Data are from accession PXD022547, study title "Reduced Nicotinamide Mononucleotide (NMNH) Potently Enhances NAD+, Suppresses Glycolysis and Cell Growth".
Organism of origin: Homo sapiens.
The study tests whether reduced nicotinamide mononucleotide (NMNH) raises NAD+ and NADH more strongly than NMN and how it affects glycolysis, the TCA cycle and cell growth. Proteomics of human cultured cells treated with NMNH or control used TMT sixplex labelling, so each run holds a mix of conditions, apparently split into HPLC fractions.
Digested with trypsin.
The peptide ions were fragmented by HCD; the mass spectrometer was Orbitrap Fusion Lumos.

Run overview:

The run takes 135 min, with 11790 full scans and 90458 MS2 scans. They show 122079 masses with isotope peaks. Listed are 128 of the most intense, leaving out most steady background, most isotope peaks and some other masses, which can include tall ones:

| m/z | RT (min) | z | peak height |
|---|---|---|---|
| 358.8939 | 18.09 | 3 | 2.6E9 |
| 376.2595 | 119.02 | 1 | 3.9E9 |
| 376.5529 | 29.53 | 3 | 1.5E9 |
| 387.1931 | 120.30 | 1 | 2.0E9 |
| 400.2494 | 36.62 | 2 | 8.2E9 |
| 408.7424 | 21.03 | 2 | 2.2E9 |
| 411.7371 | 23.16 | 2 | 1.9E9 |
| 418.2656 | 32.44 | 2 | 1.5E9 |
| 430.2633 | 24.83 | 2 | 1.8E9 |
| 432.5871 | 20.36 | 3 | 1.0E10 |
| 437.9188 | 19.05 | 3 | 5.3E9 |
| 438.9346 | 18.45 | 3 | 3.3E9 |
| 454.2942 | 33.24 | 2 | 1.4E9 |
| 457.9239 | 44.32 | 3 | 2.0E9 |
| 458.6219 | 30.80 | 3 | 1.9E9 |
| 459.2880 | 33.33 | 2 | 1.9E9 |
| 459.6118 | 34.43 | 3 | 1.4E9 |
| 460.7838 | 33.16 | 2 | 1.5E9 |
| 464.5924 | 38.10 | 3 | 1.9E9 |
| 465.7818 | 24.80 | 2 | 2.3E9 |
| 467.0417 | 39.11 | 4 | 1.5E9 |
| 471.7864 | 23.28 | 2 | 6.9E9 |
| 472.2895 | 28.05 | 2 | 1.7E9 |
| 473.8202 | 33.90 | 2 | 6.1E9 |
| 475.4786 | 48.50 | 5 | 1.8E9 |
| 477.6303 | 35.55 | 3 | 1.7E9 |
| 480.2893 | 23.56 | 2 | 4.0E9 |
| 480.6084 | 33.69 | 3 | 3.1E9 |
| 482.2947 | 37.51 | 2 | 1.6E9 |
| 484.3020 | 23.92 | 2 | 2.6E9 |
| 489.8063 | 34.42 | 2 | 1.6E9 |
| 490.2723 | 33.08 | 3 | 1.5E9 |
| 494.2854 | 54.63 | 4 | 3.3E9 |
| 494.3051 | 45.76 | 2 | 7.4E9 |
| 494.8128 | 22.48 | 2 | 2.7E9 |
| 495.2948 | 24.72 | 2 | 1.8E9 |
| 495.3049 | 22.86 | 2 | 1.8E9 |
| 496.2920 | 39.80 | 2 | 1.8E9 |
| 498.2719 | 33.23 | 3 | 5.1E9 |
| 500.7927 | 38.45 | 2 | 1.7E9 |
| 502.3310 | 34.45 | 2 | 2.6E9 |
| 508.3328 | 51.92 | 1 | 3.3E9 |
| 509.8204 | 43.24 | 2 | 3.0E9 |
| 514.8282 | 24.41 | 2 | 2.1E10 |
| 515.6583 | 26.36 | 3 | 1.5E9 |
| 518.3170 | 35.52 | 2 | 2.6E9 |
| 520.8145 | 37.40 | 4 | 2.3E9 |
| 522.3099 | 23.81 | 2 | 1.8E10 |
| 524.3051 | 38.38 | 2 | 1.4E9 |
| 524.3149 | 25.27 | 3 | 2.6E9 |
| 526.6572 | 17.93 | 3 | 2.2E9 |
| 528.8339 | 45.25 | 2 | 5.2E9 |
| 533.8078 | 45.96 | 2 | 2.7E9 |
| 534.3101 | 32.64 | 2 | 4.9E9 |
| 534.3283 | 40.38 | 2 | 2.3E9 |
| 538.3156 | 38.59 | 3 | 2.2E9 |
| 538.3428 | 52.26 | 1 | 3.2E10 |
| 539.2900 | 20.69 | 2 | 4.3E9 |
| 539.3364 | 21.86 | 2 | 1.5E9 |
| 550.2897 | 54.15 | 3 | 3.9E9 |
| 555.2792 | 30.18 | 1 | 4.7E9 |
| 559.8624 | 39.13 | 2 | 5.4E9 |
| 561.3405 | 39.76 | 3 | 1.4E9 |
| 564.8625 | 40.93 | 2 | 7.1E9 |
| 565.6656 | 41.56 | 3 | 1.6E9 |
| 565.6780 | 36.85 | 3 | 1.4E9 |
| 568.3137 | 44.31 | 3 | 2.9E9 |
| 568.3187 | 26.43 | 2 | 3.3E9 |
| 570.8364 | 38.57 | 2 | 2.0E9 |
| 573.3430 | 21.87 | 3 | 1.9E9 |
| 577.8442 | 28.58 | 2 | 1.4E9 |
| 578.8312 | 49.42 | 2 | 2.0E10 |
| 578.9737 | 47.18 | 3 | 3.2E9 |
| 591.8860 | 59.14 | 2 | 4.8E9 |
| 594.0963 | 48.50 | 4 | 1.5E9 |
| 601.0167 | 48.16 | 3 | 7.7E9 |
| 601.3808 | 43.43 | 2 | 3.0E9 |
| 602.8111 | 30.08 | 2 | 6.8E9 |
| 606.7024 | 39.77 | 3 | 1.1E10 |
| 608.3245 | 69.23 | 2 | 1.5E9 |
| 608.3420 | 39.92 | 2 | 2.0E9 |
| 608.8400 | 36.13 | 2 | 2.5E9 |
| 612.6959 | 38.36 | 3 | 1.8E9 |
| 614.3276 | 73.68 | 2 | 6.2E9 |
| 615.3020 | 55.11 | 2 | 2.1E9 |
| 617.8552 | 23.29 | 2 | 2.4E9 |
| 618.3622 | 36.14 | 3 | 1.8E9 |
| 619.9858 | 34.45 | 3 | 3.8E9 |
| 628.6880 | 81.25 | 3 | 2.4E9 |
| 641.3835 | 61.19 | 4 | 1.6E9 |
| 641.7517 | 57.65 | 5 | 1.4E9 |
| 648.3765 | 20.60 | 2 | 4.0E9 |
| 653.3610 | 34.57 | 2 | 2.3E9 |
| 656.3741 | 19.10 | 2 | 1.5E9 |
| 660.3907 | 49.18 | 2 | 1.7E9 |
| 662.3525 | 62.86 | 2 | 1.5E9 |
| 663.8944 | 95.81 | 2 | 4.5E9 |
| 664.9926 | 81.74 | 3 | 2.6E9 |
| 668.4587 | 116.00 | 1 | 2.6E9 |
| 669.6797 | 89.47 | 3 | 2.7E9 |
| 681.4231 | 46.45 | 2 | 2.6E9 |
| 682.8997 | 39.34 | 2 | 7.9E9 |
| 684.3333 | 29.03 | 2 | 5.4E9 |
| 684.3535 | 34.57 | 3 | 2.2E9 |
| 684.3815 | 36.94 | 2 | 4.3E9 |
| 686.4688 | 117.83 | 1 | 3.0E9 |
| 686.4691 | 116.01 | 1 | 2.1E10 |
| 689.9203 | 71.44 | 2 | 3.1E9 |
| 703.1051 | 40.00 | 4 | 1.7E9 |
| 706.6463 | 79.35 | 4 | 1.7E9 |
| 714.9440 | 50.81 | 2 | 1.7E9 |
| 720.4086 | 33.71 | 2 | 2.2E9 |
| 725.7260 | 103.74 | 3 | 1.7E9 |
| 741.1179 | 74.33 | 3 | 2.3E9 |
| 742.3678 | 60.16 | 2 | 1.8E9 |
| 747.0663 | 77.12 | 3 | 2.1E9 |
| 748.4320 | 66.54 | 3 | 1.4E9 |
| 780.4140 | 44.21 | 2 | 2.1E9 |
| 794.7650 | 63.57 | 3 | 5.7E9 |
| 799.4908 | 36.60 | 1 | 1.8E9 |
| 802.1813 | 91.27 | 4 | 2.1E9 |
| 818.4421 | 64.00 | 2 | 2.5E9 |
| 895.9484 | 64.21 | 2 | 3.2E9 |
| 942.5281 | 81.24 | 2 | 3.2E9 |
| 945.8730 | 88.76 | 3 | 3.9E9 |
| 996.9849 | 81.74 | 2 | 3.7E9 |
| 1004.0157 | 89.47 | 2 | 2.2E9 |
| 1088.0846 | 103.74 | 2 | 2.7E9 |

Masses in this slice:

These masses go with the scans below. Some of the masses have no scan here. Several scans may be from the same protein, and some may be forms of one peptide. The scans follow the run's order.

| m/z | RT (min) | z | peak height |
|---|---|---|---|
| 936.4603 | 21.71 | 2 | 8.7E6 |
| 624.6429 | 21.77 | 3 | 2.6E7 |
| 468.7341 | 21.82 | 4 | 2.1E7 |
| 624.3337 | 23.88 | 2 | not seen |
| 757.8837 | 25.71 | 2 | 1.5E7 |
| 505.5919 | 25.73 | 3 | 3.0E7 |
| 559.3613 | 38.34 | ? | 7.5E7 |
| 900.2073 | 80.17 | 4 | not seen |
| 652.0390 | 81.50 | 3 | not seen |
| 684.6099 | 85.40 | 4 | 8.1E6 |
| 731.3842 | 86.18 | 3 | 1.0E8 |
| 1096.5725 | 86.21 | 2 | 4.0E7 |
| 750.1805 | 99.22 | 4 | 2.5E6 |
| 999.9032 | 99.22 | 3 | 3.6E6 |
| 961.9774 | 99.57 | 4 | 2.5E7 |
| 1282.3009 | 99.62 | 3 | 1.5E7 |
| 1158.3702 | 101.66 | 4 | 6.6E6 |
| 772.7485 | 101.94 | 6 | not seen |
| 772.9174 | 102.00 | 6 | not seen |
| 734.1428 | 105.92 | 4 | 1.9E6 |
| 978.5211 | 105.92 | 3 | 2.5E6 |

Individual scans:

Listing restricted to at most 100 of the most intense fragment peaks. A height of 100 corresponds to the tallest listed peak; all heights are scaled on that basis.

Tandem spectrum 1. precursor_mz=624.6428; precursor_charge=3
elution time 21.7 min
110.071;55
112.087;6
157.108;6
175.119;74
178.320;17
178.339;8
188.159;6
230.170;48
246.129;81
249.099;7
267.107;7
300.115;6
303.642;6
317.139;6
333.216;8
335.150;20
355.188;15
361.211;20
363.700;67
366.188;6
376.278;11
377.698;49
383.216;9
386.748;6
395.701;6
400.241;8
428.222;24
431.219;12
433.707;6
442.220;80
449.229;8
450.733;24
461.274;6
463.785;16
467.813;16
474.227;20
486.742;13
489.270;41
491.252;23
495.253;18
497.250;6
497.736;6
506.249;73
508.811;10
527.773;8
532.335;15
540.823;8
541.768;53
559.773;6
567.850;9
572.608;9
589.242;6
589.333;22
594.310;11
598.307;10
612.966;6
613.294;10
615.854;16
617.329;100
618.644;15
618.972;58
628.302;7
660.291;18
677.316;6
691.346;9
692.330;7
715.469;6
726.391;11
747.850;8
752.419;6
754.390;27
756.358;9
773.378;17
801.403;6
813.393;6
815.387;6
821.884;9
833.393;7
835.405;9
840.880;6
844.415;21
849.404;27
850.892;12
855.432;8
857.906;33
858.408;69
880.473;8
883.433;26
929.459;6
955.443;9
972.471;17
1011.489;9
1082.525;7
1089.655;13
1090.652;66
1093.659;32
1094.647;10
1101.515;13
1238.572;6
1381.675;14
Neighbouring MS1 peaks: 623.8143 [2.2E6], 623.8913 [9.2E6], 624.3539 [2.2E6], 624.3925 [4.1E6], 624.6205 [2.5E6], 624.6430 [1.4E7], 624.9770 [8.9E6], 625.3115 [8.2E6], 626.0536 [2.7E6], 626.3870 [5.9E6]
Suggested sequence: [+229.1629]-MQQHEQALADC[+57.0215]RR
Certainty: 0.99
Also possible: -
Peaks accounted for: 175.119 = y1 +R; 491.252 = y3 +C[+57.0215]R; 246.129 = y3²⁺; 303.642 = y4²⁺ +D; 677.316 = y5 +A; 395.701 = y6²⁺ +L; 431.219 = y7²⁺ +A; 495.253 = y8²⁺ +Q; 559.773 = y9²⁺ +E; 628.302 = y10²⁺ +H; 692.330 = y11²⁺ +Q; 756.358 = y12²⁺ +Q; 361.211 = b1 +[+229.1629]-M; 489.270 = b2 +Q; 617.329 = b3 +Q; 754.390 = b4 +H; 377.698 = b4²⁺; 883.433 = b5 +E; 442.220 = b5²⁺; 1011.489 = b6 +Q; 506.249 = b6²⁺; 1082.525 = b7 +A; 541.768 = b7²⁺; 598.307 = b8²⁺ +L; 1381.675 = b10 +AD; 691.346 = b10²⁺; 849.404 = b12²⁺ +C[+57.0215]R; 157.108 = y1-H2O; 474.227 = y3-NH3; 660.291 = y5-NH3; 773.378 = y6-NH3; 844.415 = y7-NH3; 972.471 = y8-NH3; 486.742 = y8-NH3²⁺; 1101.515 = y9-NH3; 1238.572 = y10-NH3; 747.850 = y12-NH3²⁺; 433.707 = b5-NH3²⁺; 497.736 = b6-NH3²⁺; 333.216 = a1; 461.274 = a2; 589.333 = a3; 726.391 = a4; 855.432 = a5; 618.644 = precursor-H2O³⁺; 618.972 = precursor-NH3³⁺; 249.099 = int. HE-H2O; 267.107 = int. HE; 317.139 = int. C[+57.0215]R; 110.071 = immonium H; 112.087 = immonium R-NH3; 230.170 = whole tag

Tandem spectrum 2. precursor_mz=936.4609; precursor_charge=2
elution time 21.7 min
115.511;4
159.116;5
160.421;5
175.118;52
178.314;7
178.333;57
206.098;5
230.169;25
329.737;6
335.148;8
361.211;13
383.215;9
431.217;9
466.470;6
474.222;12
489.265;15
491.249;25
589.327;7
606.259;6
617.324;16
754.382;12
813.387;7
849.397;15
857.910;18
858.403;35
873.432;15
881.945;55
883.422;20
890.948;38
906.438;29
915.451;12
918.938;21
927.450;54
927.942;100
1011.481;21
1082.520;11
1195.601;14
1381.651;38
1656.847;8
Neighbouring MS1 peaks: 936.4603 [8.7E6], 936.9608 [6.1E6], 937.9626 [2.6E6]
The same neutral mass as scan 1, at another charge and at about the same time. Shared peaks include scan 1's b5, b6, b7, b10, b12²⁺, y1, y3 and y7²⁺.
Suggested sequence: [+229.1629]-MQQHEQALADC[+57.0215]RR
Certainty: 0.99
Also possible: -
Peaks accounted for: 175.118 = y1 +R; 491.249 = y3 +C[+57.0215]R; 431.217 = y7²⁺; 361.211 = b1 +[+229.1629]-M; 489.265 = b2 +Q; 617.324 = b3 +Q; 754.382 = b4 +H; 883.422 = b5 +E; 1011.481 = b6 +Q; 1082.520 = b7 +A; 1195.601 = b8 +L; 1381.651 = b10 +AD; 849.397 = b12²⁺ +C[+57.0215]R; 474.222 = y3-NH3; 589.327 = a3; 927.450 = precursor-H2O²⁺; 927.942 = precursor-NH3²⁺; 230.169 = whole tag

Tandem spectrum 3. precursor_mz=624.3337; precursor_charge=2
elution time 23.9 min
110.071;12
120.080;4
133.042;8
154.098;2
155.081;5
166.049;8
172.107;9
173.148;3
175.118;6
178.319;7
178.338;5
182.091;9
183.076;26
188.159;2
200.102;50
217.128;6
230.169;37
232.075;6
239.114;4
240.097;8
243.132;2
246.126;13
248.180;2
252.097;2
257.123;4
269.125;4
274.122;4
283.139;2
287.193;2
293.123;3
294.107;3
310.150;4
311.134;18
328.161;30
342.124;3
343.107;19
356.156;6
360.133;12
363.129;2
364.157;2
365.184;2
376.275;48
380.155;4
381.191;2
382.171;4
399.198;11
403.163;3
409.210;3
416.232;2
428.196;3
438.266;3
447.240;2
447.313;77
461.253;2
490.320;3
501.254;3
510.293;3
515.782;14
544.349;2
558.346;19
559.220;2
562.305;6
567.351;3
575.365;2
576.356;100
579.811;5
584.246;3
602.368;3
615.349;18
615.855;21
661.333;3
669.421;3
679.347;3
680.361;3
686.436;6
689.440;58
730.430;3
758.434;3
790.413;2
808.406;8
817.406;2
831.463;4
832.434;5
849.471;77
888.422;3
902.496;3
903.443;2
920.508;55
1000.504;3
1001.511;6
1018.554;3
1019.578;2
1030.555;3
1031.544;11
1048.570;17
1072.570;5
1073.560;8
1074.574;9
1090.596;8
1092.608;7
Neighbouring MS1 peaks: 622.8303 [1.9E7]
Suggested sequence: AQQAC[+57.0215]IEAK[+229.1629]
Certainty: 0.99
Also possible: -
Peaks accounted for: 376.275 = y1 +K[+229.1629]; 447.313 = y2 +A; 576.356 = y3 +E; 689.440 = y4 +I; 849.471 = y5 +C[+57.0215]; 920.508 = y6 +A; 1048.570 = y7 +Q; 200.102 = b2 +AQ; 328.161 = b3 +Q; 399.198 = b4 +A; 558.346 = y3-H2O; 831.463 = y5-H2O; 416.232 = y5-H2O²⁺; 902.496 = y6-H2O; 1030.555 = y7-H2O; 1031.544 = y7-NH3; 515.782 = y7-H2O²⁺; 579.811 = y8-H2O²⁺; 182.091 = b2-H2O; 183.076 = b2-NH3; 310.150 = b3-H2O; 311.134 = b3-NH3; 381.191 = b4-H2O; 382.171 = b4-NH3; 172.107 = a2; 232.075 = int. AC[+57.0215]; 243.132 = int. IE; 246.126 = int. C[+57.0215]I-CO; 257.123 = int. QQ; 274.122 = int. C[+57.0215]I; 360.133 = int. QAC[+57.0215]; 403.163 = int. C[+57.0215]IE; 133.042 = immonium C(cam); 230.169 = whole tag

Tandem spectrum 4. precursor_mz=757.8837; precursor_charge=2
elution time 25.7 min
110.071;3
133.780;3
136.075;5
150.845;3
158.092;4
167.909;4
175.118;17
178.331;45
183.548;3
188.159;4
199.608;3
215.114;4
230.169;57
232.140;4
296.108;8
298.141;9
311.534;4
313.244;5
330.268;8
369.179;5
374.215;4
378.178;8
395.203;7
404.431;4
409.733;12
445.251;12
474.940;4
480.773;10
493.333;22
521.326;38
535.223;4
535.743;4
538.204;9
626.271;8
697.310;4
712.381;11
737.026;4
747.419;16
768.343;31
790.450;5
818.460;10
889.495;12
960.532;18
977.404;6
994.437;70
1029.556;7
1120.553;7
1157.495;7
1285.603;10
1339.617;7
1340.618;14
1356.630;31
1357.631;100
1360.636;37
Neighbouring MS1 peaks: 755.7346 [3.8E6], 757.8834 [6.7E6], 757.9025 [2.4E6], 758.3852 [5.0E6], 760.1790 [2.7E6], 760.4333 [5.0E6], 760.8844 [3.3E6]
Suggested sequence: [+229.1629]-KYPEAAAC[+57.0215]YGR
Certainty: 0.85
Also possible: K[+229.1629]YPEAAAC[+57.0215]YGR (confidence 0.15)
Fragments explained for the first candidate: 175.118 = y1 +R; 232.140 = y2 +G; 395.203 = y3 +Y; 626.271 = y5 +AC[+57.0215]; 697.310 = y6 +A; 768.343 = y7 +A; 994.437 = y9 +PE; 1157.495 = y10 +Y; 521.326 = b2 +[+229.1629]-KY; 747.419 = b4 +PE; 818.460 = b5 +A; 409.733 = b5²⁺; 889.495 = b6 +A; 445.251 = b6²⁺; 960.532 = b7 +A; 480.773 = b7²⁺; 1120.553 = b8 +C[+57.0215]; 158.092 = y1-NH3; 215.114 = y2-NH3; 378.178 = y3-NH3; 538.204 = y4-NH3; 977.404 = y9-NH3; 330.268 = a1; 493.333 = a2; 298.141 = int. PEA; 136.075 = immonium Y; 230.169 = whole tag

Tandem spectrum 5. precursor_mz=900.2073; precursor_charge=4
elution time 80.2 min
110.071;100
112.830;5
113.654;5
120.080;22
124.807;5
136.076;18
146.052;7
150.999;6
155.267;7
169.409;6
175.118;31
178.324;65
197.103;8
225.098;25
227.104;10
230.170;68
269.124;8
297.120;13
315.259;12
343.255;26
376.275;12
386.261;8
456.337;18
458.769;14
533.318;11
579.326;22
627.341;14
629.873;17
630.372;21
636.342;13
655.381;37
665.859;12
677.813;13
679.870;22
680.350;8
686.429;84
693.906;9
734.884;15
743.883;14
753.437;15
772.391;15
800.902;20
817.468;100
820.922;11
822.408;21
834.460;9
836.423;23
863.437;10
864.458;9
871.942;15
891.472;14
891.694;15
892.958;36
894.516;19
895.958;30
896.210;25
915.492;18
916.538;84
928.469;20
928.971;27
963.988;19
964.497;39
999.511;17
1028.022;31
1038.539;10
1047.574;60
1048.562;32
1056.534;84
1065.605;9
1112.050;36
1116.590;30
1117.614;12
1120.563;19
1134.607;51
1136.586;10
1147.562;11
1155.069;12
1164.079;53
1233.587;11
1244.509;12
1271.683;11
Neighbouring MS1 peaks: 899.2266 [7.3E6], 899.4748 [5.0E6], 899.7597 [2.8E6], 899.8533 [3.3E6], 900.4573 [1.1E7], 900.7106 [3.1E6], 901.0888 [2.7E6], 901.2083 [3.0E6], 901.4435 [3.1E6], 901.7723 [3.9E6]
Suggested sequence: [+229.1629]-LLTEMVMSHSQGGAAAGSSEDLMK[+229.1629]ELYQR
Certainty: 0.99
Also possible: -
Peaks accounted for: 175.118 = y1 +R; 579.326 = y4 +LYQ; 533.318 = y6²⁺ +K[+229.1629]E; 655.381 = y8²⁺ +LM; 820.922 = y11²⁺ +SED; 864.458 = y12²⁺ +S; 892.958 = y13²⁺ +G; 928.469 = y14²⁺ +A; 963.988 = y15²⁺ +A; 999.511 = y16²⁺ +A; 1028.022 = y17²⁺ +G; 1056.534 = y18²⁺ +G; 1120.563 = y19²⁺ +Q; 1164.079 = y20²⁺ +S; 343.255 = b1 +[+229.1629]-L; 456.337 = b2 +L; 686.429 = b4 +TE; 817.468 = b5 +M; 916.538 = b6 +V; 1047.574 = b7 +M; 1134.607 = b8 +S; 1271.683 = b9 +H; 636.342 = b9²⁺; 743.883 = b11²⁺ +SQ; 772.391 = b12²⁺ +G; 800.902 = b13²⁺ +G; 836.423 = b14²⁺ +A; 871.942 = b15²⁺ +A; 1112.050 = y19-NH3²⁺; 1155.069 = y20-H2O²⁺; 1116.590 = b8-H2O; 627.341 = b9-H2O²⁺; 734.884 = b11-H2O²⁺; 863.437 = b15-NH3²⁺; 315.259 = a1; 895.958 = precursor-NH3⁴⁺; 197.103 = int. SH-CO; 225.098 = int. SH; 110.071 = immonium H; 136.076 = immonium Y; 230.170 = whole tag; 896.210 = precursor-NH3⁴⁺ isotope; 928.971 = y14²⁺ isotope; 964.497 = y15²⁺ isotope

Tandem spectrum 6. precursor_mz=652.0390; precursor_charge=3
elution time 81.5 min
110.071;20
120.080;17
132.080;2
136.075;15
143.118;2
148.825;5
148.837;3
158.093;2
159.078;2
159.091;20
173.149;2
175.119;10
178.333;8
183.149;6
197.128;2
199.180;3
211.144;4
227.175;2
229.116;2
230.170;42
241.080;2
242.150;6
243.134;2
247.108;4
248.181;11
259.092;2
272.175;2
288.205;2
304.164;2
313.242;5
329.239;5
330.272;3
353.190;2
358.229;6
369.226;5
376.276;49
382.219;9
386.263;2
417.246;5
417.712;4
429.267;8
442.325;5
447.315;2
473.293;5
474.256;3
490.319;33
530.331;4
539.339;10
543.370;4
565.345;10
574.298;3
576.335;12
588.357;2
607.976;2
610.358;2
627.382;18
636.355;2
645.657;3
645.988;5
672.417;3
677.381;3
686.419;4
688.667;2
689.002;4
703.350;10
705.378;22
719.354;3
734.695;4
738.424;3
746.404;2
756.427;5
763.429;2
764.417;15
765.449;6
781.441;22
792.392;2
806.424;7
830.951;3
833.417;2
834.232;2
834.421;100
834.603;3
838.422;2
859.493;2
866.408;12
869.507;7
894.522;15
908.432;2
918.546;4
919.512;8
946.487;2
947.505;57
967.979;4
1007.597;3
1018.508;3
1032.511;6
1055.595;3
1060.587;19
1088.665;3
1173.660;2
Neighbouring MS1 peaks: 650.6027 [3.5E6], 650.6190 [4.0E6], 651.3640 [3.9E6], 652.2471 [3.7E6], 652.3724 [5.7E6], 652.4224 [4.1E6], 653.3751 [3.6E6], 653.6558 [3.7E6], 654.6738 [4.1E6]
Suggested sequence: [+229.1629]-QAFEEIILQYNK[+229.1629]
Certainty: 0.99
Also possible: -
Peaks accounted for: 376.276 = y1 +K[+229.1629]; 490.319 = y2 +N; 781.441 = y4 +QY; 894.522 = y5 +L; 763.429 = y10²⁺; 358.229 = b1 +[+229.1629]-Q; 429.267 = b2 +A; 576.335 = b3 +F; 705.378 = b4 +E; 834.421 = b5 +E; 947.505 = b6 +I; 1060.587 = b7 +I; 473.293 = y2-NH3; 636.355 = y3-NH3; 764.417 = y4-NH3; 677.381 = a4; 806.424 = a5; 919.512 = a6; 199.180 = int. II-CO; 227.175 = int. II; 241.080 = int. EE-H2O; 242.150 = int. LQ; 243.134 = int. EI; 259.092 = int. EE; 120.080 = immonium F; 136.075 = immonium Y; 230.170 = whole tag

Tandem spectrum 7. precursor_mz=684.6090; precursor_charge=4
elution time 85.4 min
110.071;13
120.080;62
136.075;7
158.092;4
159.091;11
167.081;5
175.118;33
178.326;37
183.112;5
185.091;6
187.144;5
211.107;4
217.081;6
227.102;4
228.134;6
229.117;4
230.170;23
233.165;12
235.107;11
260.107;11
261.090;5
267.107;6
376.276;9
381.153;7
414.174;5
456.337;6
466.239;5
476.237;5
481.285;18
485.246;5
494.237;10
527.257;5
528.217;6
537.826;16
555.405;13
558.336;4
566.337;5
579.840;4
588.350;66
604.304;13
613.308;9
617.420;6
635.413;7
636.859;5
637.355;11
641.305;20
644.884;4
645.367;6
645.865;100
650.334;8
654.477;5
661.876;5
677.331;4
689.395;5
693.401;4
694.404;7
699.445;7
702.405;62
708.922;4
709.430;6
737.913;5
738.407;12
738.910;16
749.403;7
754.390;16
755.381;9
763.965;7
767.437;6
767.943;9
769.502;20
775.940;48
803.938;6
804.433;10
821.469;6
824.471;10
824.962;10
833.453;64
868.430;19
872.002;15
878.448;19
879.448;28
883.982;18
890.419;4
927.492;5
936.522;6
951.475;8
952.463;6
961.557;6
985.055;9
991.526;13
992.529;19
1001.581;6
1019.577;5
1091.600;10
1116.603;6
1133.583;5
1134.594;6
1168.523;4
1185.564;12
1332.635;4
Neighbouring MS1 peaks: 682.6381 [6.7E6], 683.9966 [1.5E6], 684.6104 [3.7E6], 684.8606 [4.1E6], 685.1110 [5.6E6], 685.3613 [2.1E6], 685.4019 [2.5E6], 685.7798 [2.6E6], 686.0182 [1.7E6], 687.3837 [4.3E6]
Suggested sequence: LNEHFLNTTDFLDTIK[+229.1629]SNLDR
Certainty: 0.99
Also possible: -
Peaks accounted for: 175.118 = y1 +R; 604.304 = y5; 961.557 = y6 +K[+229.1629]; 481.285 = y6²⁺; 537.826 = y7²⁺ +I; 588.350 = y8²⁺ +T; 645.865 = y9²⁺ +D; 702.405 = y10²⁺ +L; 775.940 = y11²⁺ +F; 833.453 = y12²⁺ +D; 883.982 = y13²⁺ +T; 991.526 = y15²⁺ +NT; 228.134 = b2 +LN; 494.237 = b4 +EH; 641.305 = b5 +F; 754.390 = b6 +L; 868.430 = b7 +N; 485.246 = b8²⁺ +T; 1185.564 = b10 +TD; 1332.635 = b11 +F; 158.092 = y1-NH3; 579.840 = y8-NH3²⁺; 636.859 = y9-H2O²⁺; 637.355 = y9-NH3²⁺; 693.401 = y10-H2O²⁺; 767.437 = y11-NH3²⁺; 211.107 = b2-NH3; 951.475 = b8-H2O; 952.463 = b8-NH3; 476.237 = b8-H2O²⁺; 527.257 = b9-NH3²⁺; 1168.523 = b10-NH3; 466.239 = a4; 613.308 = a5; 217.081 = int. TD; 229.117 = int. LD; 267.107 = int. EH; 381.153 = int. NEH; 414.174 = int. EHF; 528.217 = int. NEHF; 110.071 = immonium H; 120.080 = immonium F; 230.170 = whole tag; 767.943 = y11-NH3²⁺ isotope

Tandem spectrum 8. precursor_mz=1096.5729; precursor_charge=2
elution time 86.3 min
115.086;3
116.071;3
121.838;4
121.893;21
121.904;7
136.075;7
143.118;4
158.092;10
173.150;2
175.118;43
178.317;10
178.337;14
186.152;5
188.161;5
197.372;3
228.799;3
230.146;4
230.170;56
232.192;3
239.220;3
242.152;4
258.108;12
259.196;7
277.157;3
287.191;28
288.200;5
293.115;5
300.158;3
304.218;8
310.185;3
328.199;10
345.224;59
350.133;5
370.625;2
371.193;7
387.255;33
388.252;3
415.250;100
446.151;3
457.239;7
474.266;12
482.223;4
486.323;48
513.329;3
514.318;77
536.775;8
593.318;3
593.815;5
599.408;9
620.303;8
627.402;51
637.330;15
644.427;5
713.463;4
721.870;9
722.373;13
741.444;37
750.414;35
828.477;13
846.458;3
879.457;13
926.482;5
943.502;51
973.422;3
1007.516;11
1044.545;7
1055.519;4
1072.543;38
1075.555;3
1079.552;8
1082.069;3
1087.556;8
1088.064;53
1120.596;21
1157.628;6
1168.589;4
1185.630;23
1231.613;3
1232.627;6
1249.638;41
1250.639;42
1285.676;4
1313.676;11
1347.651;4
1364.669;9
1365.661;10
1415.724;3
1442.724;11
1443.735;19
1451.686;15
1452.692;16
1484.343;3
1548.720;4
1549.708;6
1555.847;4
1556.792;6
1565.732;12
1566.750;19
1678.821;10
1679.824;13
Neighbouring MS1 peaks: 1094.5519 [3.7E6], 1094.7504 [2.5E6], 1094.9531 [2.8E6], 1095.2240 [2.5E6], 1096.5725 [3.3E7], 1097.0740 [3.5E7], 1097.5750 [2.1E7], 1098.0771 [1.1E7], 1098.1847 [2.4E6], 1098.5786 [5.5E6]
Suggested sequence: [+229.1629]-GQVLNSDELQELYEGLR
Certainty: 0.99
Also possible: -
Peaks accounted for: 175.118 = y1 +R; 288.200 = y2 +L; 345.224 = y3 +G; 474.266 = y4 +E; 637.330 = y5 +Y; 750.414 = y6 +L; 879.457 = y7 +E; 1007.516 = y8 +Q; 1120.596 = y9 +L; 1249.638 = y10 +E; 1364.669 = y11 +D; 1451.686 = y12 +S; 1565.732 = y13 +N; 1678.821 = y14 +L; 287.191 = b1 +[+229.1629]-G; 415.250 = b2 +Q; 514.318 = b3 +V; 627.402 = b4 +L; 741.444 = b5 +N; 828.477 = b6 +S; 943.502 = b7 +D; 1072.543 = b8 +E; 1185.630 = b9 +L; 1313.676 = b10 +Q; 1442.724 = b11 +E; 158.092 = y1-NH3; 328.199 = y3-NH3; 457.239 = y4-NH3; 620.303 = y5-NH3; 1347.651 = y11-NH3; 1548.720 = y13-NH3; 926.482 = b7-NH3; 1055.519 = b8-NH3; 259.196 = a1; 387.255 = a2; 486.323 = a3; 599.408 = a4; 1044.545 = a8; 1157.628 = a9; 1087.556 = precursor-H2O²⁺; 1088.064 = precursor-NH3²⁺; 258.108 = int. QE; 293.115 = int. YE; 350.133 = int. YEG; 371.193 = int. ELQ; 446.151 = int. NSDE; 136.075 = immonium Y; 230.170 = whole tag; 1250.639 = y10 isotope; 1365.661 = y11 isotope; 1452.692 = y12 isotope; 1679.824 = y14 isotope

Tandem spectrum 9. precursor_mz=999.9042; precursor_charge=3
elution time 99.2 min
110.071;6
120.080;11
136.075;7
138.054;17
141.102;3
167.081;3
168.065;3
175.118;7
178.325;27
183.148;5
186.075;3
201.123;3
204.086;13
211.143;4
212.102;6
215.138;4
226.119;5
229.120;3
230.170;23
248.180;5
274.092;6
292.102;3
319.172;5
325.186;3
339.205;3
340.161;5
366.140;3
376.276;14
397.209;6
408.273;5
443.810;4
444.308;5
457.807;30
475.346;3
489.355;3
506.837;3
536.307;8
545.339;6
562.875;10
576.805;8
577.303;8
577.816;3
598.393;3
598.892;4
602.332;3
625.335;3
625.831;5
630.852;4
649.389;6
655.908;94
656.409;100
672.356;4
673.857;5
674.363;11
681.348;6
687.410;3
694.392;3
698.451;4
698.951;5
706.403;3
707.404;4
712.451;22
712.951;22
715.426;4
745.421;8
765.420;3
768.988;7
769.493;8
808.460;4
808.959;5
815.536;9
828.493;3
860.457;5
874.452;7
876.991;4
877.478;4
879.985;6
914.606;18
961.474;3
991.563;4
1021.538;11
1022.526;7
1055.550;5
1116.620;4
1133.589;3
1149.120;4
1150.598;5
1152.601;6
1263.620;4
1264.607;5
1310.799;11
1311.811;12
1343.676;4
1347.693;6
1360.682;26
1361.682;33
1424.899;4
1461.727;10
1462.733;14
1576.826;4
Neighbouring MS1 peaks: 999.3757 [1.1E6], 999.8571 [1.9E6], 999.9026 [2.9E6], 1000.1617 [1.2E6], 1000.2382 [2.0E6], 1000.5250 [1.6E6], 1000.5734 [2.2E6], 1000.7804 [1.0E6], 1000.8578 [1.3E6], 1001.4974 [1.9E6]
Suggested sequence: [+229.1629]-EK[+229.1629]VVPLADIITPNQFEAELLSGR
Certainty: 0.99
Also possible: -
Peaks accounted for: 175.118 = y1 +R; 319.172 = y3 +SG; 545.339 = y5 +LL; 745.421 = y7 +AE; 874.452 = y8 +E; 1021.538 = y9 +F; 1263.620 = y11 +NQ; 1360.682 = y12 +P; 1461.727 = y13 +T; 815.536 = b3 +[+229.1629]-EK[+229.1629]V; 408.273 = b3²⁺; 914.606 = b4 +V; 457.807 = b4²⁺; 562.875 = b6²⁺ +PL; 598.393 = b7²⁺ +A; 1310.799 = b8 +D; 655.908 = b8²⁺; 712.451 = b9²⁺ +I; 768.988 = b10²⁺ +I; 698.451 = b2-H2O; 340.161 = int. PNQ; 397.209 = int. PLAD; 120.080 = immonium F; 230.170 = whole tag; 598.892 = b7²⁺ isotope; 656.409 = b8²⁺ isotope; 712.951 = b9²⁺ isotope; 769.493 = b10²⁺ isotope; 1311.811 = b8 isotope; 1361.682 = y12 isotope; 1462.733 = y13 isotope

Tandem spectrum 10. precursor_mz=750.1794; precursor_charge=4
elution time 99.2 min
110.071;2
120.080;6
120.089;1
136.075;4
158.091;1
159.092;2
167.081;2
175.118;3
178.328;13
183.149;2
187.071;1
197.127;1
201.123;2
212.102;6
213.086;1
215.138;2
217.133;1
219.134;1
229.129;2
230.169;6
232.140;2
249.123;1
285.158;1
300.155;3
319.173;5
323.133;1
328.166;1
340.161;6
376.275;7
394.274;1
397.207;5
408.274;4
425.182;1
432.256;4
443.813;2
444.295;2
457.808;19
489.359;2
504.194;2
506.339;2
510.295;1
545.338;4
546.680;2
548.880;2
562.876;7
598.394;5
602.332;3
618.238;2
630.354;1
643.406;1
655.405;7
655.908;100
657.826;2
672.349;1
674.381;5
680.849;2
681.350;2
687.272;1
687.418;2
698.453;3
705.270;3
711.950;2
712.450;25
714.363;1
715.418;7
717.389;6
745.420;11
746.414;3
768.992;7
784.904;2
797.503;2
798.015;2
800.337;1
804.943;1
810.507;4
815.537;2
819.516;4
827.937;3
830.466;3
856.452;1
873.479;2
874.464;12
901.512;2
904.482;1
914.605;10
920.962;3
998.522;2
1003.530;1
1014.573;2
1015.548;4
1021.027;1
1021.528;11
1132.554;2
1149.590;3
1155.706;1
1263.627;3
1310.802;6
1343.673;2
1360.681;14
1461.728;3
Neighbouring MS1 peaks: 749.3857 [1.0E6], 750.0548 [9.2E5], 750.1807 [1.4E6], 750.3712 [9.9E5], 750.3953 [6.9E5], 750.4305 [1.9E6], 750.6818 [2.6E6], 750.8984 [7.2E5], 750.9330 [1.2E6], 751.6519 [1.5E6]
Same neutral mass as scan 9, in a different charge state and at about the same time. The peaks in common include scan 9's y3, y5, y7, y8, y9, y11, y12 and y13.
Suggested sequence: [+229.1629]-EK[+229.1629]VVPLADIITPNQFEAELLSGR
Certainty: 0.99
Also possible: -
Peaks accounted for: 175.118 = y1 +R; 232.140 = y2 +G; 319.173 = y3 +S; 432.256 = y4 +L; 545.338 = y5 +L; 674.381 = y6 +E; 745.420 = y7 +A; 874.464 = y8 +E; 1021.528 = y9 +F; 1149.590 = y10 +Q; 1263.627 = y11 +N; 1360.681 = y12 +P; 680.849 = y12²⁺; 1461.728 = y13 +T; 815.537 = b3 +[+229.1629]-EK[+229.1629]V; 408.274 = b3²⁺; 914.605 = b4 +V; 457.808 = b4²⁺; 506.339 = b5²⁺ +P; 562.876 = b6²⁺ +L; 598.394 = b7²⁺ +A; 1310.802 = b8 +D; 655.908 = b8²⁺; 712.450 = b9²⁺ +I; 768.992 = b10²⁺ +I; 819.516 = b11²⁺ +T; 158.091 = y1-NH3; 856.452 = y8-H2O; 1003.530 = y9-H2O; 1132.554 = y10-NH3; 698.453 = b2-H2O; 810.507 = b11-H2O²⁺; 187.071 = int. AD; 197.127 = int. VP; 201.123 = int. LS; 212.102 = int. PN; 215.138 = int. IT; 300.155 = int. LAD; 340.161 = int. PNQ; 397.207 = int. PLAD; 510.295 = int. PLADI; 120.080 = immonium F; 230.169 = whole tag; 681.350 = y12²⁺ isotope

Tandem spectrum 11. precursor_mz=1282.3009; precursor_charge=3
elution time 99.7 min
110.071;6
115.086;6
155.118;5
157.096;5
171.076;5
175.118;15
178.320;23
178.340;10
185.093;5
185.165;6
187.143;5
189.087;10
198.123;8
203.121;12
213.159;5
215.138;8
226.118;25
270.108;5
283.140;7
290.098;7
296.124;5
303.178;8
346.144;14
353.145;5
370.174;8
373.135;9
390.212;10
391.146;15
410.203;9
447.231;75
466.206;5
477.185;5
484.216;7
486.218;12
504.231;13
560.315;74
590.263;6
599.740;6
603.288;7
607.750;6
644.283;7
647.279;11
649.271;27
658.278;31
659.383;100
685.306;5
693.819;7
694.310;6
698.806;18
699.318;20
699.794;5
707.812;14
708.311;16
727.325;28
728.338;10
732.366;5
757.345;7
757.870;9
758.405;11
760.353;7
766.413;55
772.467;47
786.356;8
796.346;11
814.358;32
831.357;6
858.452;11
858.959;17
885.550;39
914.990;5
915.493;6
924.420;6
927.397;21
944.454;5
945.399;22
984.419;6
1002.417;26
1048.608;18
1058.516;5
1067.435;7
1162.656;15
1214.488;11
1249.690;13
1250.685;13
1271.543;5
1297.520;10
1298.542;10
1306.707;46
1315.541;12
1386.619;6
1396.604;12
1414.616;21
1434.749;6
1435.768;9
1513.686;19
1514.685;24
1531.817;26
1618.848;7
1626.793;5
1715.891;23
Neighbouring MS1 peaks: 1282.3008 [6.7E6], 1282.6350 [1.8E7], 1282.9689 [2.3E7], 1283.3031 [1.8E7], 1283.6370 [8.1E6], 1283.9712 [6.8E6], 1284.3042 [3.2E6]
Suggested sequence: VMDMLHSMGPDTVVITSSDLPSPQGSNYLIVLGSQR
Certainty: 0.99
Also possible: -
Peaks accounted for: 175.118 = y1 +R; 303.178 = y2 +Q; 390.212 = y3 +S; 447.231 = y4 +G; 560.315 = y5 +L; 659.383 = y6 +V; 772.467 = y7 +I; 885.550 = y8 +L; 1048.608 = y9 +Y; 1162.656 = y10 +N; 1249.690 = y11 +S; 1306.707 = y12 +G; 1434.749 = y13 +Q; 1531.817 = y14 +P; 766.413 = y14²⁺; 1618.848 = y15 +S; 1715.891 = y16 +P; 858.452 = y16²⁺; 914.990 = y17²⁺ +L; 346.144 = b3 +VMD; 477.185 = b4 +M; 590.263 = b5 +L; 727.325 = b6 +H; 814.358 = b7 +S; 945.399 = b8 +M; 1002.417 = b9 +G; 1214.488 = b11 +PD; 607.750 = b11²⁺; 1315.541 = b12 +T; 658.278 = b12²⁺; 1414.616 = b13 +V; 707.812 = b13²⁺; 1513.686 = b14 +V; 757.345 = b14²⁺; 796.346 = b7-H2O; 927.397 = b8-H2O; 984.419 = b9-H2O; 1297.520 = b12-H2O; 649.271 = b12-H2O²⁺; 1396.604 = b13-H2O; 698.806 = b13-H2O²⁺; 203.121 = a2; 1386.619 = a13; 157.096 = int. PS-CO; 171.076 = int. TS-H2O; 185.093 = int. PS; 185.165 = int. VI-CO; 187.143 = int. IT-CO; 189.087 = int. TS; 198.123 = int. PQ-CO; 213.159 = int. VI; 215.138 = int. IT; 226.118 = int. PQ; 270.108 = int. GPD; 283.140 = int. PQG; 290.098 = int. SSD; 370.174 = int. SPQG; 391.146 = int. TSSD; 410.203 = int. PSPQ; 484.216 = int. PQGSN; 647.279 = int. PQGSNY; 110.071 = immonium H; 708.311 = b13²⁺ isotope; 858.959 = y16²⁺ isotope; 915.493 = y17²⁺ isotope; 1250.685 = y11 isotope; 1514.685 = b14 isotope

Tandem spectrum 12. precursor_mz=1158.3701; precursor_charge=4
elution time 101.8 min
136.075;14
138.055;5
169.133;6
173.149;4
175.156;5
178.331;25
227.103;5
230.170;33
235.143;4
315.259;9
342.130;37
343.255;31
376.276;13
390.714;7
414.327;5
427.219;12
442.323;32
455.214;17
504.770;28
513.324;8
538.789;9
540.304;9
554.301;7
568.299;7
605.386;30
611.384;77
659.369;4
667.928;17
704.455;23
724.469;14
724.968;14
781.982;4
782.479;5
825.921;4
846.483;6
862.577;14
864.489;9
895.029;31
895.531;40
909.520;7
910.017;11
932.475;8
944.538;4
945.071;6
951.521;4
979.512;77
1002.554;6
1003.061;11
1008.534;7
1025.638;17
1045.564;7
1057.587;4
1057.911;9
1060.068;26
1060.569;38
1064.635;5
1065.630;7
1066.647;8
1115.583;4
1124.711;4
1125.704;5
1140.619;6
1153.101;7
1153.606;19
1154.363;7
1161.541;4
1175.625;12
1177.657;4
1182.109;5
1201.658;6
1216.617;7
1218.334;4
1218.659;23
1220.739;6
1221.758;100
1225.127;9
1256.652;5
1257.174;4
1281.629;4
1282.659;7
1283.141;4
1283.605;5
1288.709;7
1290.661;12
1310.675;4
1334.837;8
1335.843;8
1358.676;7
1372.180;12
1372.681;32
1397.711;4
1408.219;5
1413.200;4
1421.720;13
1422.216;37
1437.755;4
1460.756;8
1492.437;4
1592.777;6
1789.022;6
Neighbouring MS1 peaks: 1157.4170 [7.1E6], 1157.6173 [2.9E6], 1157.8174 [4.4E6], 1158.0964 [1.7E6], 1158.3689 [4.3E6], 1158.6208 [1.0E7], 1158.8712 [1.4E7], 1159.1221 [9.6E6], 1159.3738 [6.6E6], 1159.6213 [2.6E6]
Suggested sequence: [+229.1629]-LVYVC[+57.0215]DPVLGDK[+229.1629]WDGEGSMYVPEDLLPVYK[+229.1629]EK[+229.1629]
Certainty: 0.99
Also possible: -
Peaks accounted for: 376.276 = y1 +K[+229.1629]; 862.577 = y3 +K[+229.1629]E; 1025.638 = y4 +Y; 513.324 = y4²⁺; 1124.711 = y5 +V; 1221.758 = y6 +P; 611.384 = y6²⁺; 1334.837 = y7 +L; 667.928 = y7²⁺; 724.469 = y8²⁺ +L; 781.982 = y9²⁺ +D; 895.029 = y11²⁺ +PE; 343.255 = b1 +[+229.1629]-L; 442.323 = b2 +V; 605.386 = b3 +Y; 704.455 = b4 +V; 864.489 = b5 +C[+57.0215]; 979.512 = b6 +D; 1175.625 = b8 +PV; 1288.709 = b9 +L; 1460.756 = b11 +GD; 909.520 = b12²⁺ +K[+229.1629]; 1002.554 = b13²⁺ +W; 1060.068 = b14²⁺ +D; 1153.101 = b16²⁺ +GE; 1225.127 = b18²⁺ +GS; 1290.661 = b19²⁺ +M; 1372.180 = b20²⁺ +Y; 1421.720 = b21²⁺ +V; 846.483 = b5-H2O; 1216.617 = b18-NH3²⁺; 1413.200 = b21-NH3²⁺; 315.259 = a1; 414.327 = a2; 951.521 = a6; 227.103 = int. PE; 342.130 = int. PED; 455.214 = int. PEDL; 568.299 = int. PEDLL; 659.369 = int. DK[+229.1629]W; 136.075 = immonium Y; 230.170 = whole tag; 724.968 = y8²⁺ isotope; 782.479 = y9²⁺ isotope; 895.531 = y11²⁺ isotope; 910.017 = b12²⁺ isotope; 1003.061 = b13²⁺ isotope; 1060.569 = b14²⁺ isotope; 1125.704 = y5 isotope; 1153.606 = b16²⁺ isotope; 1335.843 = y7 isotope; 1372.681 = b20²⁺ isotope; 1422.216 = b21²⁺ isotope

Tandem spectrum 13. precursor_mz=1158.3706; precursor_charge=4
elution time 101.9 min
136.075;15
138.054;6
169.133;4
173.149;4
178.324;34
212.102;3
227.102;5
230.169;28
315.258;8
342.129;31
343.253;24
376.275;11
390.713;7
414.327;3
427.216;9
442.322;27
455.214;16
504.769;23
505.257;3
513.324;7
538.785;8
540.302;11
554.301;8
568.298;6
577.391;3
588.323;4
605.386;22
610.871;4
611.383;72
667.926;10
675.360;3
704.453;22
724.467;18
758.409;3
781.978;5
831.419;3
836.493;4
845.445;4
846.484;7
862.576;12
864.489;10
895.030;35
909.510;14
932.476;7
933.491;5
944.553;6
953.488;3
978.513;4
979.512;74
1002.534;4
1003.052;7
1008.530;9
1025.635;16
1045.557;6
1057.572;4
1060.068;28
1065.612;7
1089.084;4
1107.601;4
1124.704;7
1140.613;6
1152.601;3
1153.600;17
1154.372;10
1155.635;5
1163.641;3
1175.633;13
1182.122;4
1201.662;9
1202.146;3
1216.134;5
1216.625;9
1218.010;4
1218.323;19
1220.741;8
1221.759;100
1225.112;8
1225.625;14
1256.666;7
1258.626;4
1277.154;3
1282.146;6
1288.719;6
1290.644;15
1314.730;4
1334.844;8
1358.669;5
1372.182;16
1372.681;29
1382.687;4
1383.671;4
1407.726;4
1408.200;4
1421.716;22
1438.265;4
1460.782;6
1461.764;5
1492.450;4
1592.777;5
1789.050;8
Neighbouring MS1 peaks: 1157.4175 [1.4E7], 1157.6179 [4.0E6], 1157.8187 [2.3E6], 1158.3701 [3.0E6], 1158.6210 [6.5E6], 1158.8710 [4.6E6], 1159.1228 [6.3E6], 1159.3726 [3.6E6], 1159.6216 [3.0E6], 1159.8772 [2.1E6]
The same precursor as scan 12 and at about the same time. The peaks in common include that scan's y5, y6, y6²⁺, y7, y7²⁺, y8²⁺, y9²⁺ and y11²⁺.
Suggested sequence: [+229.1629]-LVYVC[+57.0215]DPVLGDK[+229.1629]WDGEGSMYVPEDLLPVYK[+229.1629]EK[+229.1629]
Certainty: 0.99
Also possible: -
Peaks accounted for: 376.275 = y1 +K[+229.1629]; 862.576 = y3 +K[+229.1629]E; 1025.635 = y4 +Y; 513.324 = y4²⁺; 1124.704 = y5 +V; 1221.759 = y6 +P; 611.383 = y6²⁺; 1334.844 = y7 +L; 667.926 = y7²⁺; 724.467 = y8²⁺ +L; 781.978 = y9²⁺ +D; 1789.050 = y11 +PE; 895.030 = y11²⁺; 944.553 = y12²⁺ +V; 1163.641 = y16²⁺; 1256.666 = y18²⁺ +GE; 1057.572 = y21³⁺ +K[+229.1629]WD; 343.253 = b1 +[+229.1629]-L; 442.322 = b2 +V; 605.386 = b3 +Y; 704.453 = b4 +V; 864.489 = b5 +C[+57.0215]; 979.512 = b6 +D; 1175.633 = b8 +PV; 1288.719 = b9 +L; 909.510 = b12²⁺ +GDK[+229.1629]; 1060.068 = b14²⁺ +WD; 1290.644 = b19²⁺; 1372.182 = b20²⁺ +Y; 1421.716 = b21²⁺ +V; 1216.625 = b18-NH3²⁺; 1282.146 = b19-NH3²⁺; 315.258 = a1; 414.327 = a2; 577.391 = a3; 836.493 = a5; 227.102 = int. PE; 342.129 = int. PED; 455.214 = int. PEDL; 568.298 = int. PEDLL; 136.075 = immonium Y; 230.169 = whole tag; 1372.681 = b20²⁺ isotope

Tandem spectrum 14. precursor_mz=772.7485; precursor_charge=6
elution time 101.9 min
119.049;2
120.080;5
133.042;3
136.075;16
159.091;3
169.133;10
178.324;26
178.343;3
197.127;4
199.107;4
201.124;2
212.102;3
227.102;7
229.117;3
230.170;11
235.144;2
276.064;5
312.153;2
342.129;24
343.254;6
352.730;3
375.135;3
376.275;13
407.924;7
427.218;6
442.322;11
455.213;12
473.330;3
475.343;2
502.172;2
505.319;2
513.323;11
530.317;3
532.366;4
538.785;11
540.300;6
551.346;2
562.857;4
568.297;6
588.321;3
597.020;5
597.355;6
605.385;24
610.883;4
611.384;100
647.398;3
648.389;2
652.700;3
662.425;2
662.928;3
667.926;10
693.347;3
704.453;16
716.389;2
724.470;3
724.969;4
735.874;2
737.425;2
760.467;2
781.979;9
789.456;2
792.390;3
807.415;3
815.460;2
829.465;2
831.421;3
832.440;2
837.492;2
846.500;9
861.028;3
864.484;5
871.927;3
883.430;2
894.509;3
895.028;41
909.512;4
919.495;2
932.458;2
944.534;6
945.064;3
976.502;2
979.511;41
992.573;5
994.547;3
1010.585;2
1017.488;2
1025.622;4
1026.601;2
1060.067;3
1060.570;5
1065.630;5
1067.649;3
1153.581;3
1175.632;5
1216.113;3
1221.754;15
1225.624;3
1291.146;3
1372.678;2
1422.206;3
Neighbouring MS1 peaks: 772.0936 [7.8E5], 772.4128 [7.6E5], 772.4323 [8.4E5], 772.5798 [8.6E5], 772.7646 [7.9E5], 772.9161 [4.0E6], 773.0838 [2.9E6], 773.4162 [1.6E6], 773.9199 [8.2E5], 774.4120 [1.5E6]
Suggested sequence: [+229.1629]-LVYVC[+57.0215]DPVLGDK[+229.1629]WDGEGSMYVPEDLLPVYK[+229.1629]EK[+229.1629] via the M+1 peak
Certainty: 0.99
Also possible: -
Peaks accounted for: 376.275 = y1 +K[+229.1629]; 505.319 = y2 +E; 513.323 = y4²⁺ +YK[+229.1629]; 562.857 = y5²⁺ +V; 1221.754 = y6 +P; 611.384 = y6²⁺; 407.924 = y6³⁺; 667.926 = y7²⁺ +L; 724.470 = y8²⁺ +L; 781.979 = y9²⁺ +D; 846.500 = y10²⁺ +E; 895.028 = y11²⁺ +P; 597.020 = y11³⁺; 343.254 = b1 +[+229.1629]-L; 442.322 = b2 +V; 605.385 = b3 +Y; 704.453 = b4 +V; 864.484 = b5 +C[+57.0215]; 979.511 = b6 +D; 1175.632 = b8 +PV; 909.512 = b12²⁺; 1060.067 = b14²⁺ +WD; 837.492 = y10-H2O²⁺; 1216.113 = b18-H2O²⁺; 169.133 = int. PV-CO; 197.127 = int. PV; 199.107 = int. PE-CO; 201.124 = int. DL-CO; 227.102 = int. PE; 229.117 = int. DL; 276.064 = int. C[+57.0215]D; 312.153 = int. DPV; 342.129 = int. PED; 375.135 = int. VC[+57.0215]D; 455.213 = int. PEDL; 568.297 = int. PEDLL; 716.389 = int. GDK[+229.1629]W; 133.042 = immonium C(cam); 136.075 = immonium Y; 159.091 = immonium W; 230.170 = whole tag; 597.355 = y11³⁺ isotope; 724.969 = y8²⁺ isotope; 1060.570 = b14²⁺ isotope

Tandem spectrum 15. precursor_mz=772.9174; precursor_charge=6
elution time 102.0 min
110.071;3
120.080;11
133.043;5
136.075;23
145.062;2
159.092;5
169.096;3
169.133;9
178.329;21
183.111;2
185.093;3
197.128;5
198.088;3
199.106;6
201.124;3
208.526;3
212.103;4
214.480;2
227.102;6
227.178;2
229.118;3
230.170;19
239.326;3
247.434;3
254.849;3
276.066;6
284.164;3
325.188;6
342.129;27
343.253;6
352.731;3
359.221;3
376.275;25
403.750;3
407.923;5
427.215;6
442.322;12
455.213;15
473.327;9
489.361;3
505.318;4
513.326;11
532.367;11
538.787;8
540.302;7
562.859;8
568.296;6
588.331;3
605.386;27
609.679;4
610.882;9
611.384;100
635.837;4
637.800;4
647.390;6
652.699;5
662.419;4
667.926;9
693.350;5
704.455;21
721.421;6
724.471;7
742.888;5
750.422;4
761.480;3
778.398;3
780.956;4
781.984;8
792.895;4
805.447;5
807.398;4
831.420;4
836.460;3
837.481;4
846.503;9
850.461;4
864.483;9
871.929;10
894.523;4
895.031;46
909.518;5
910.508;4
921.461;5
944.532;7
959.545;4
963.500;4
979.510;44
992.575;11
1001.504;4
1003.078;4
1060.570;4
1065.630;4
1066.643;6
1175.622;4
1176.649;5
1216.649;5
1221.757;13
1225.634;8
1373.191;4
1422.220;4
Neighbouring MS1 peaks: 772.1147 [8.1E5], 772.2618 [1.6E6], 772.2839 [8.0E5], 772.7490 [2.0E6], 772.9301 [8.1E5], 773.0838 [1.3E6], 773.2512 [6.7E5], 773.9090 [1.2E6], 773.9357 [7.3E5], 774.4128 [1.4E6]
Suggested sequence: [+229.1629]-LVYVC[+57.0215]DPVLGDK[+229.1629]WDGEGSMYVPEDLLPVYK[+229.1629]EK[+229.1629] via the M+2 peak
Certainty: 0.99
Also possible: -
Peaks accounted for: 376.275 = y1 +K[+229.1629]; 505.318 = y2 +E; 513.326 = y4²⁺ +YK[+229.1629]; 562.859 = y5²⁺ +V; 1221.757 = y6 +P; 611.384 = y6²⁺; 407.923 = y6³⁺; 667.926 = y7²⁺ +L; 724.471 = y8²⁺ +L; 781.984 = y9²⁺ +D; 846.503 = y10²⁺ +E; 895.031 = y11²⁺ +P; 343.253 = b1 +[+229.1629]-L; 442.322 = b2 +V; 605.386 = b3 +Y; 704.455 = b4 +V; 864.483 = b5 +C[+57.0215]; 979.510 = b6 +D; 1175.622 = b8 +PV; 909.518 = b12²⁺; 145.062 = int. GS; 169.133 = int. PV-CO; 197.128 = int. PV; 199.106 = int. PE-CO; 201.124 = int. DL-CO; 227.102 = int. PE; 229.118 = int. DL; 276.066 = int. C[+57.0215]D; 342.129 = int. PED; 455.213 = int. PEDL; 568.296 = int. PEDLL; 133.043 = immonium C(cam); 136.075 = immonium Y; 159.092 = immonium W; 230.170 = whole tag

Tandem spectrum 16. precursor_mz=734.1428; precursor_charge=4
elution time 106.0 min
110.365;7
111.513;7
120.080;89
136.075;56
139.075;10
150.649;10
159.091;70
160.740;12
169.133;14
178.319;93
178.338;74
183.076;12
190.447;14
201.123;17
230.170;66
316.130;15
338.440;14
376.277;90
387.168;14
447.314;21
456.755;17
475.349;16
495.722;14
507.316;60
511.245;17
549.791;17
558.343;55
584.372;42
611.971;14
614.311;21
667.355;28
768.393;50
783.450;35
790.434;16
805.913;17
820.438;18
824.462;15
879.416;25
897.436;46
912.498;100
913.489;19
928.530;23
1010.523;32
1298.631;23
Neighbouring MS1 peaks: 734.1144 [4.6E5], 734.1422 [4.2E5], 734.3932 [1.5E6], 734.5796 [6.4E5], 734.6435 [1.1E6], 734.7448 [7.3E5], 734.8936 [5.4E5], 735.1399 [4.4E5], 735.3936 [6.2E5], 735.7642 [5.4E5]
Suggested sequence: [+229.1629]-IQSPQEWEAIQALTVLETC[+57.0215]MK[+229.1629]
Certainty: 0.90
Also possible: -
Peaks accounted for: 376.277 = y1 +K[+229.1629]; 507.316 = y2 +M; 768.393 = y4 +TC[+57.0215]; 897.436 = y5 +E; 1010.523 = y6 +L; 558.343 = b3 +[+229.1629]-IQS; 783.450 = b5 +PQ; 912.498 = b6 +E; 879.416 = y5-H2O; 201.123 = int. TV; 316.130 = int. EW; 387.168 = int. WEA; 159.091 = immonium W; 230.170 = whole tag

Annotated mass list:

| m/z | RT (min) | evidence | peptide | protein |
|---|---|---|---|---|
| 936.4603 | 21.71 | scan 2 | [+229.1629]-MQQHEQALADC[+57.0215]RR | STUB1 |
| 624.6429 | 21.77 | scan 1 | [+229.1629]-MQQHEQALADC[+57.0215]RR | STUB1 |
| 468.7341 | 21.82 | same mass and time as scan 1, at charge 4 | [+229.1629]-MQQHEQALADC[+57.0215]RR | STUB1 |
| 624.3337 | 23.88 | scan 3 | AQQAC[+57.0215]IEAK[+229.1629] | STUB1 |
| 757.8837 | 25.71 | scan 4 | [+229.1629]-KYPEAAAC[+57.0215]YGR (site uncertain) | STUB1 |
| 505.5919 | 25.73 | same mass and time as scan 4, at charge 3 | [+229.1629]-KYPEAAAC[+57.0215]YGR (site uncertain) | STUB1 |
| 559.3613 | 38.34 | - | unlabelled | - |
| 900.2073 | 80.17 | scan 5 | [+229.1629]-LLTEMVMSHSQGGAAAGSSEDLMK[+229.1629]ELYQR | GGA1 |
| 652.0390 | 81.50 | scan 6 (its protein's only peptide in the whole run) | [+229.1629]-QAFEEIILQYNK[+229.1629] | ATG16L1 (rests on one peptide) |
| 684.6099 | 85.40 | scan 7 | LNEHFLNTTDFLDTIK[+229.1629]SNLDR | IDH2 |
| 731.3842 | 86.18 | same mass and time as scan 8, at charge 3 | [+229.1629]-GQVLNSDELQELYEGLR | PDXK |
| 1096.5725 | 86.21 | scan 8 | [+229.1629]-GQVLNSDELQELYEGLR | PDXK |
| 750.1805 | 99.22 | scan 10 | [+229.1629]-EK[+229.1629]VVPLADIITPNQFEAELLSGR | PDXK |
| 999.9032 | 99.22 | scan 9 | [+229.1629]-EK[+229.1629]VVPLADIITPNQFEAELLSGR | PDXK |
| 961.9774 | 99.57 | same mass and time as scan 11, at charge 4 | VMDMLHSMGPDTVVITSSDLPSPQGSNYLIVLGSQR | PDXK |
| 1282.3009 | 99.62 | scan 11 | VMDMLHSMGPDTVVITSSDLPSPQGSNYLIVLGSQR | PDXK |
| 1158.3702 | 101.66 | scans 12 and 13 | [+229.1629]-LVYVC[+57.0215]DPVLGDK[+229.1629]WDGEGSMYVPEDLLPVYK[+229.1629]EK[+229.1629] | PDXK |
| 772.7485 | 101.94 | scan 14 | [+229.1629]-LVYVC[+57.0215]DPVLGDK[+229.1629]WDGEGSMYVPEDLLPVYK[+229.1629]EK[+229.1629] via the M+1 peak | PDXK |
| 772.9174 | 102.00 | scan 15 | [+229.1629]-LVYVC[+57.0215]DPVLGDK[+229.1629]WDGEGSMYVPEDLLPVYK[+229.1629]EK[+229.1629] via the M+2 peak | PDXK |
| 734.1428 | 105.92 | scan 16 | [+229.1629]-IQSPQEWEAIQALTVLETC[+57.0215]MK[+229.1629] | GGA1 |
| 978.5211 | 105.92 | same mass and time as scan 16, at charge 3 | [+229.1629]-IQSPQEWEAIQALTVLETC[+57.0215]MK[+229.1629] | GGA1 |

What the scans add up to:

- Scans 1, 2, 3 and 4: 3 peptides of E3 ubiquitin-protein ligase CHIP (STUB1, Q9UNE7). These scans cover residues 41-51, 73-85 and 195-203 of its 303 residues.
- Scans 5 and 16: 2 peptides of ADP-ribosylation factor-binding protein GGA1 (GGA1, Q9UJY5). These scans cover residues 55-75 and 227-255 of its 639 residues.
- Scans 8, 9, 10, 11, 12, 13, 14 and 15: 4 peptides of Pyridoxal kinase (PDXK, O00764). These scans cover residues 54-70, 108-160 and 171-206 of its 312 residues.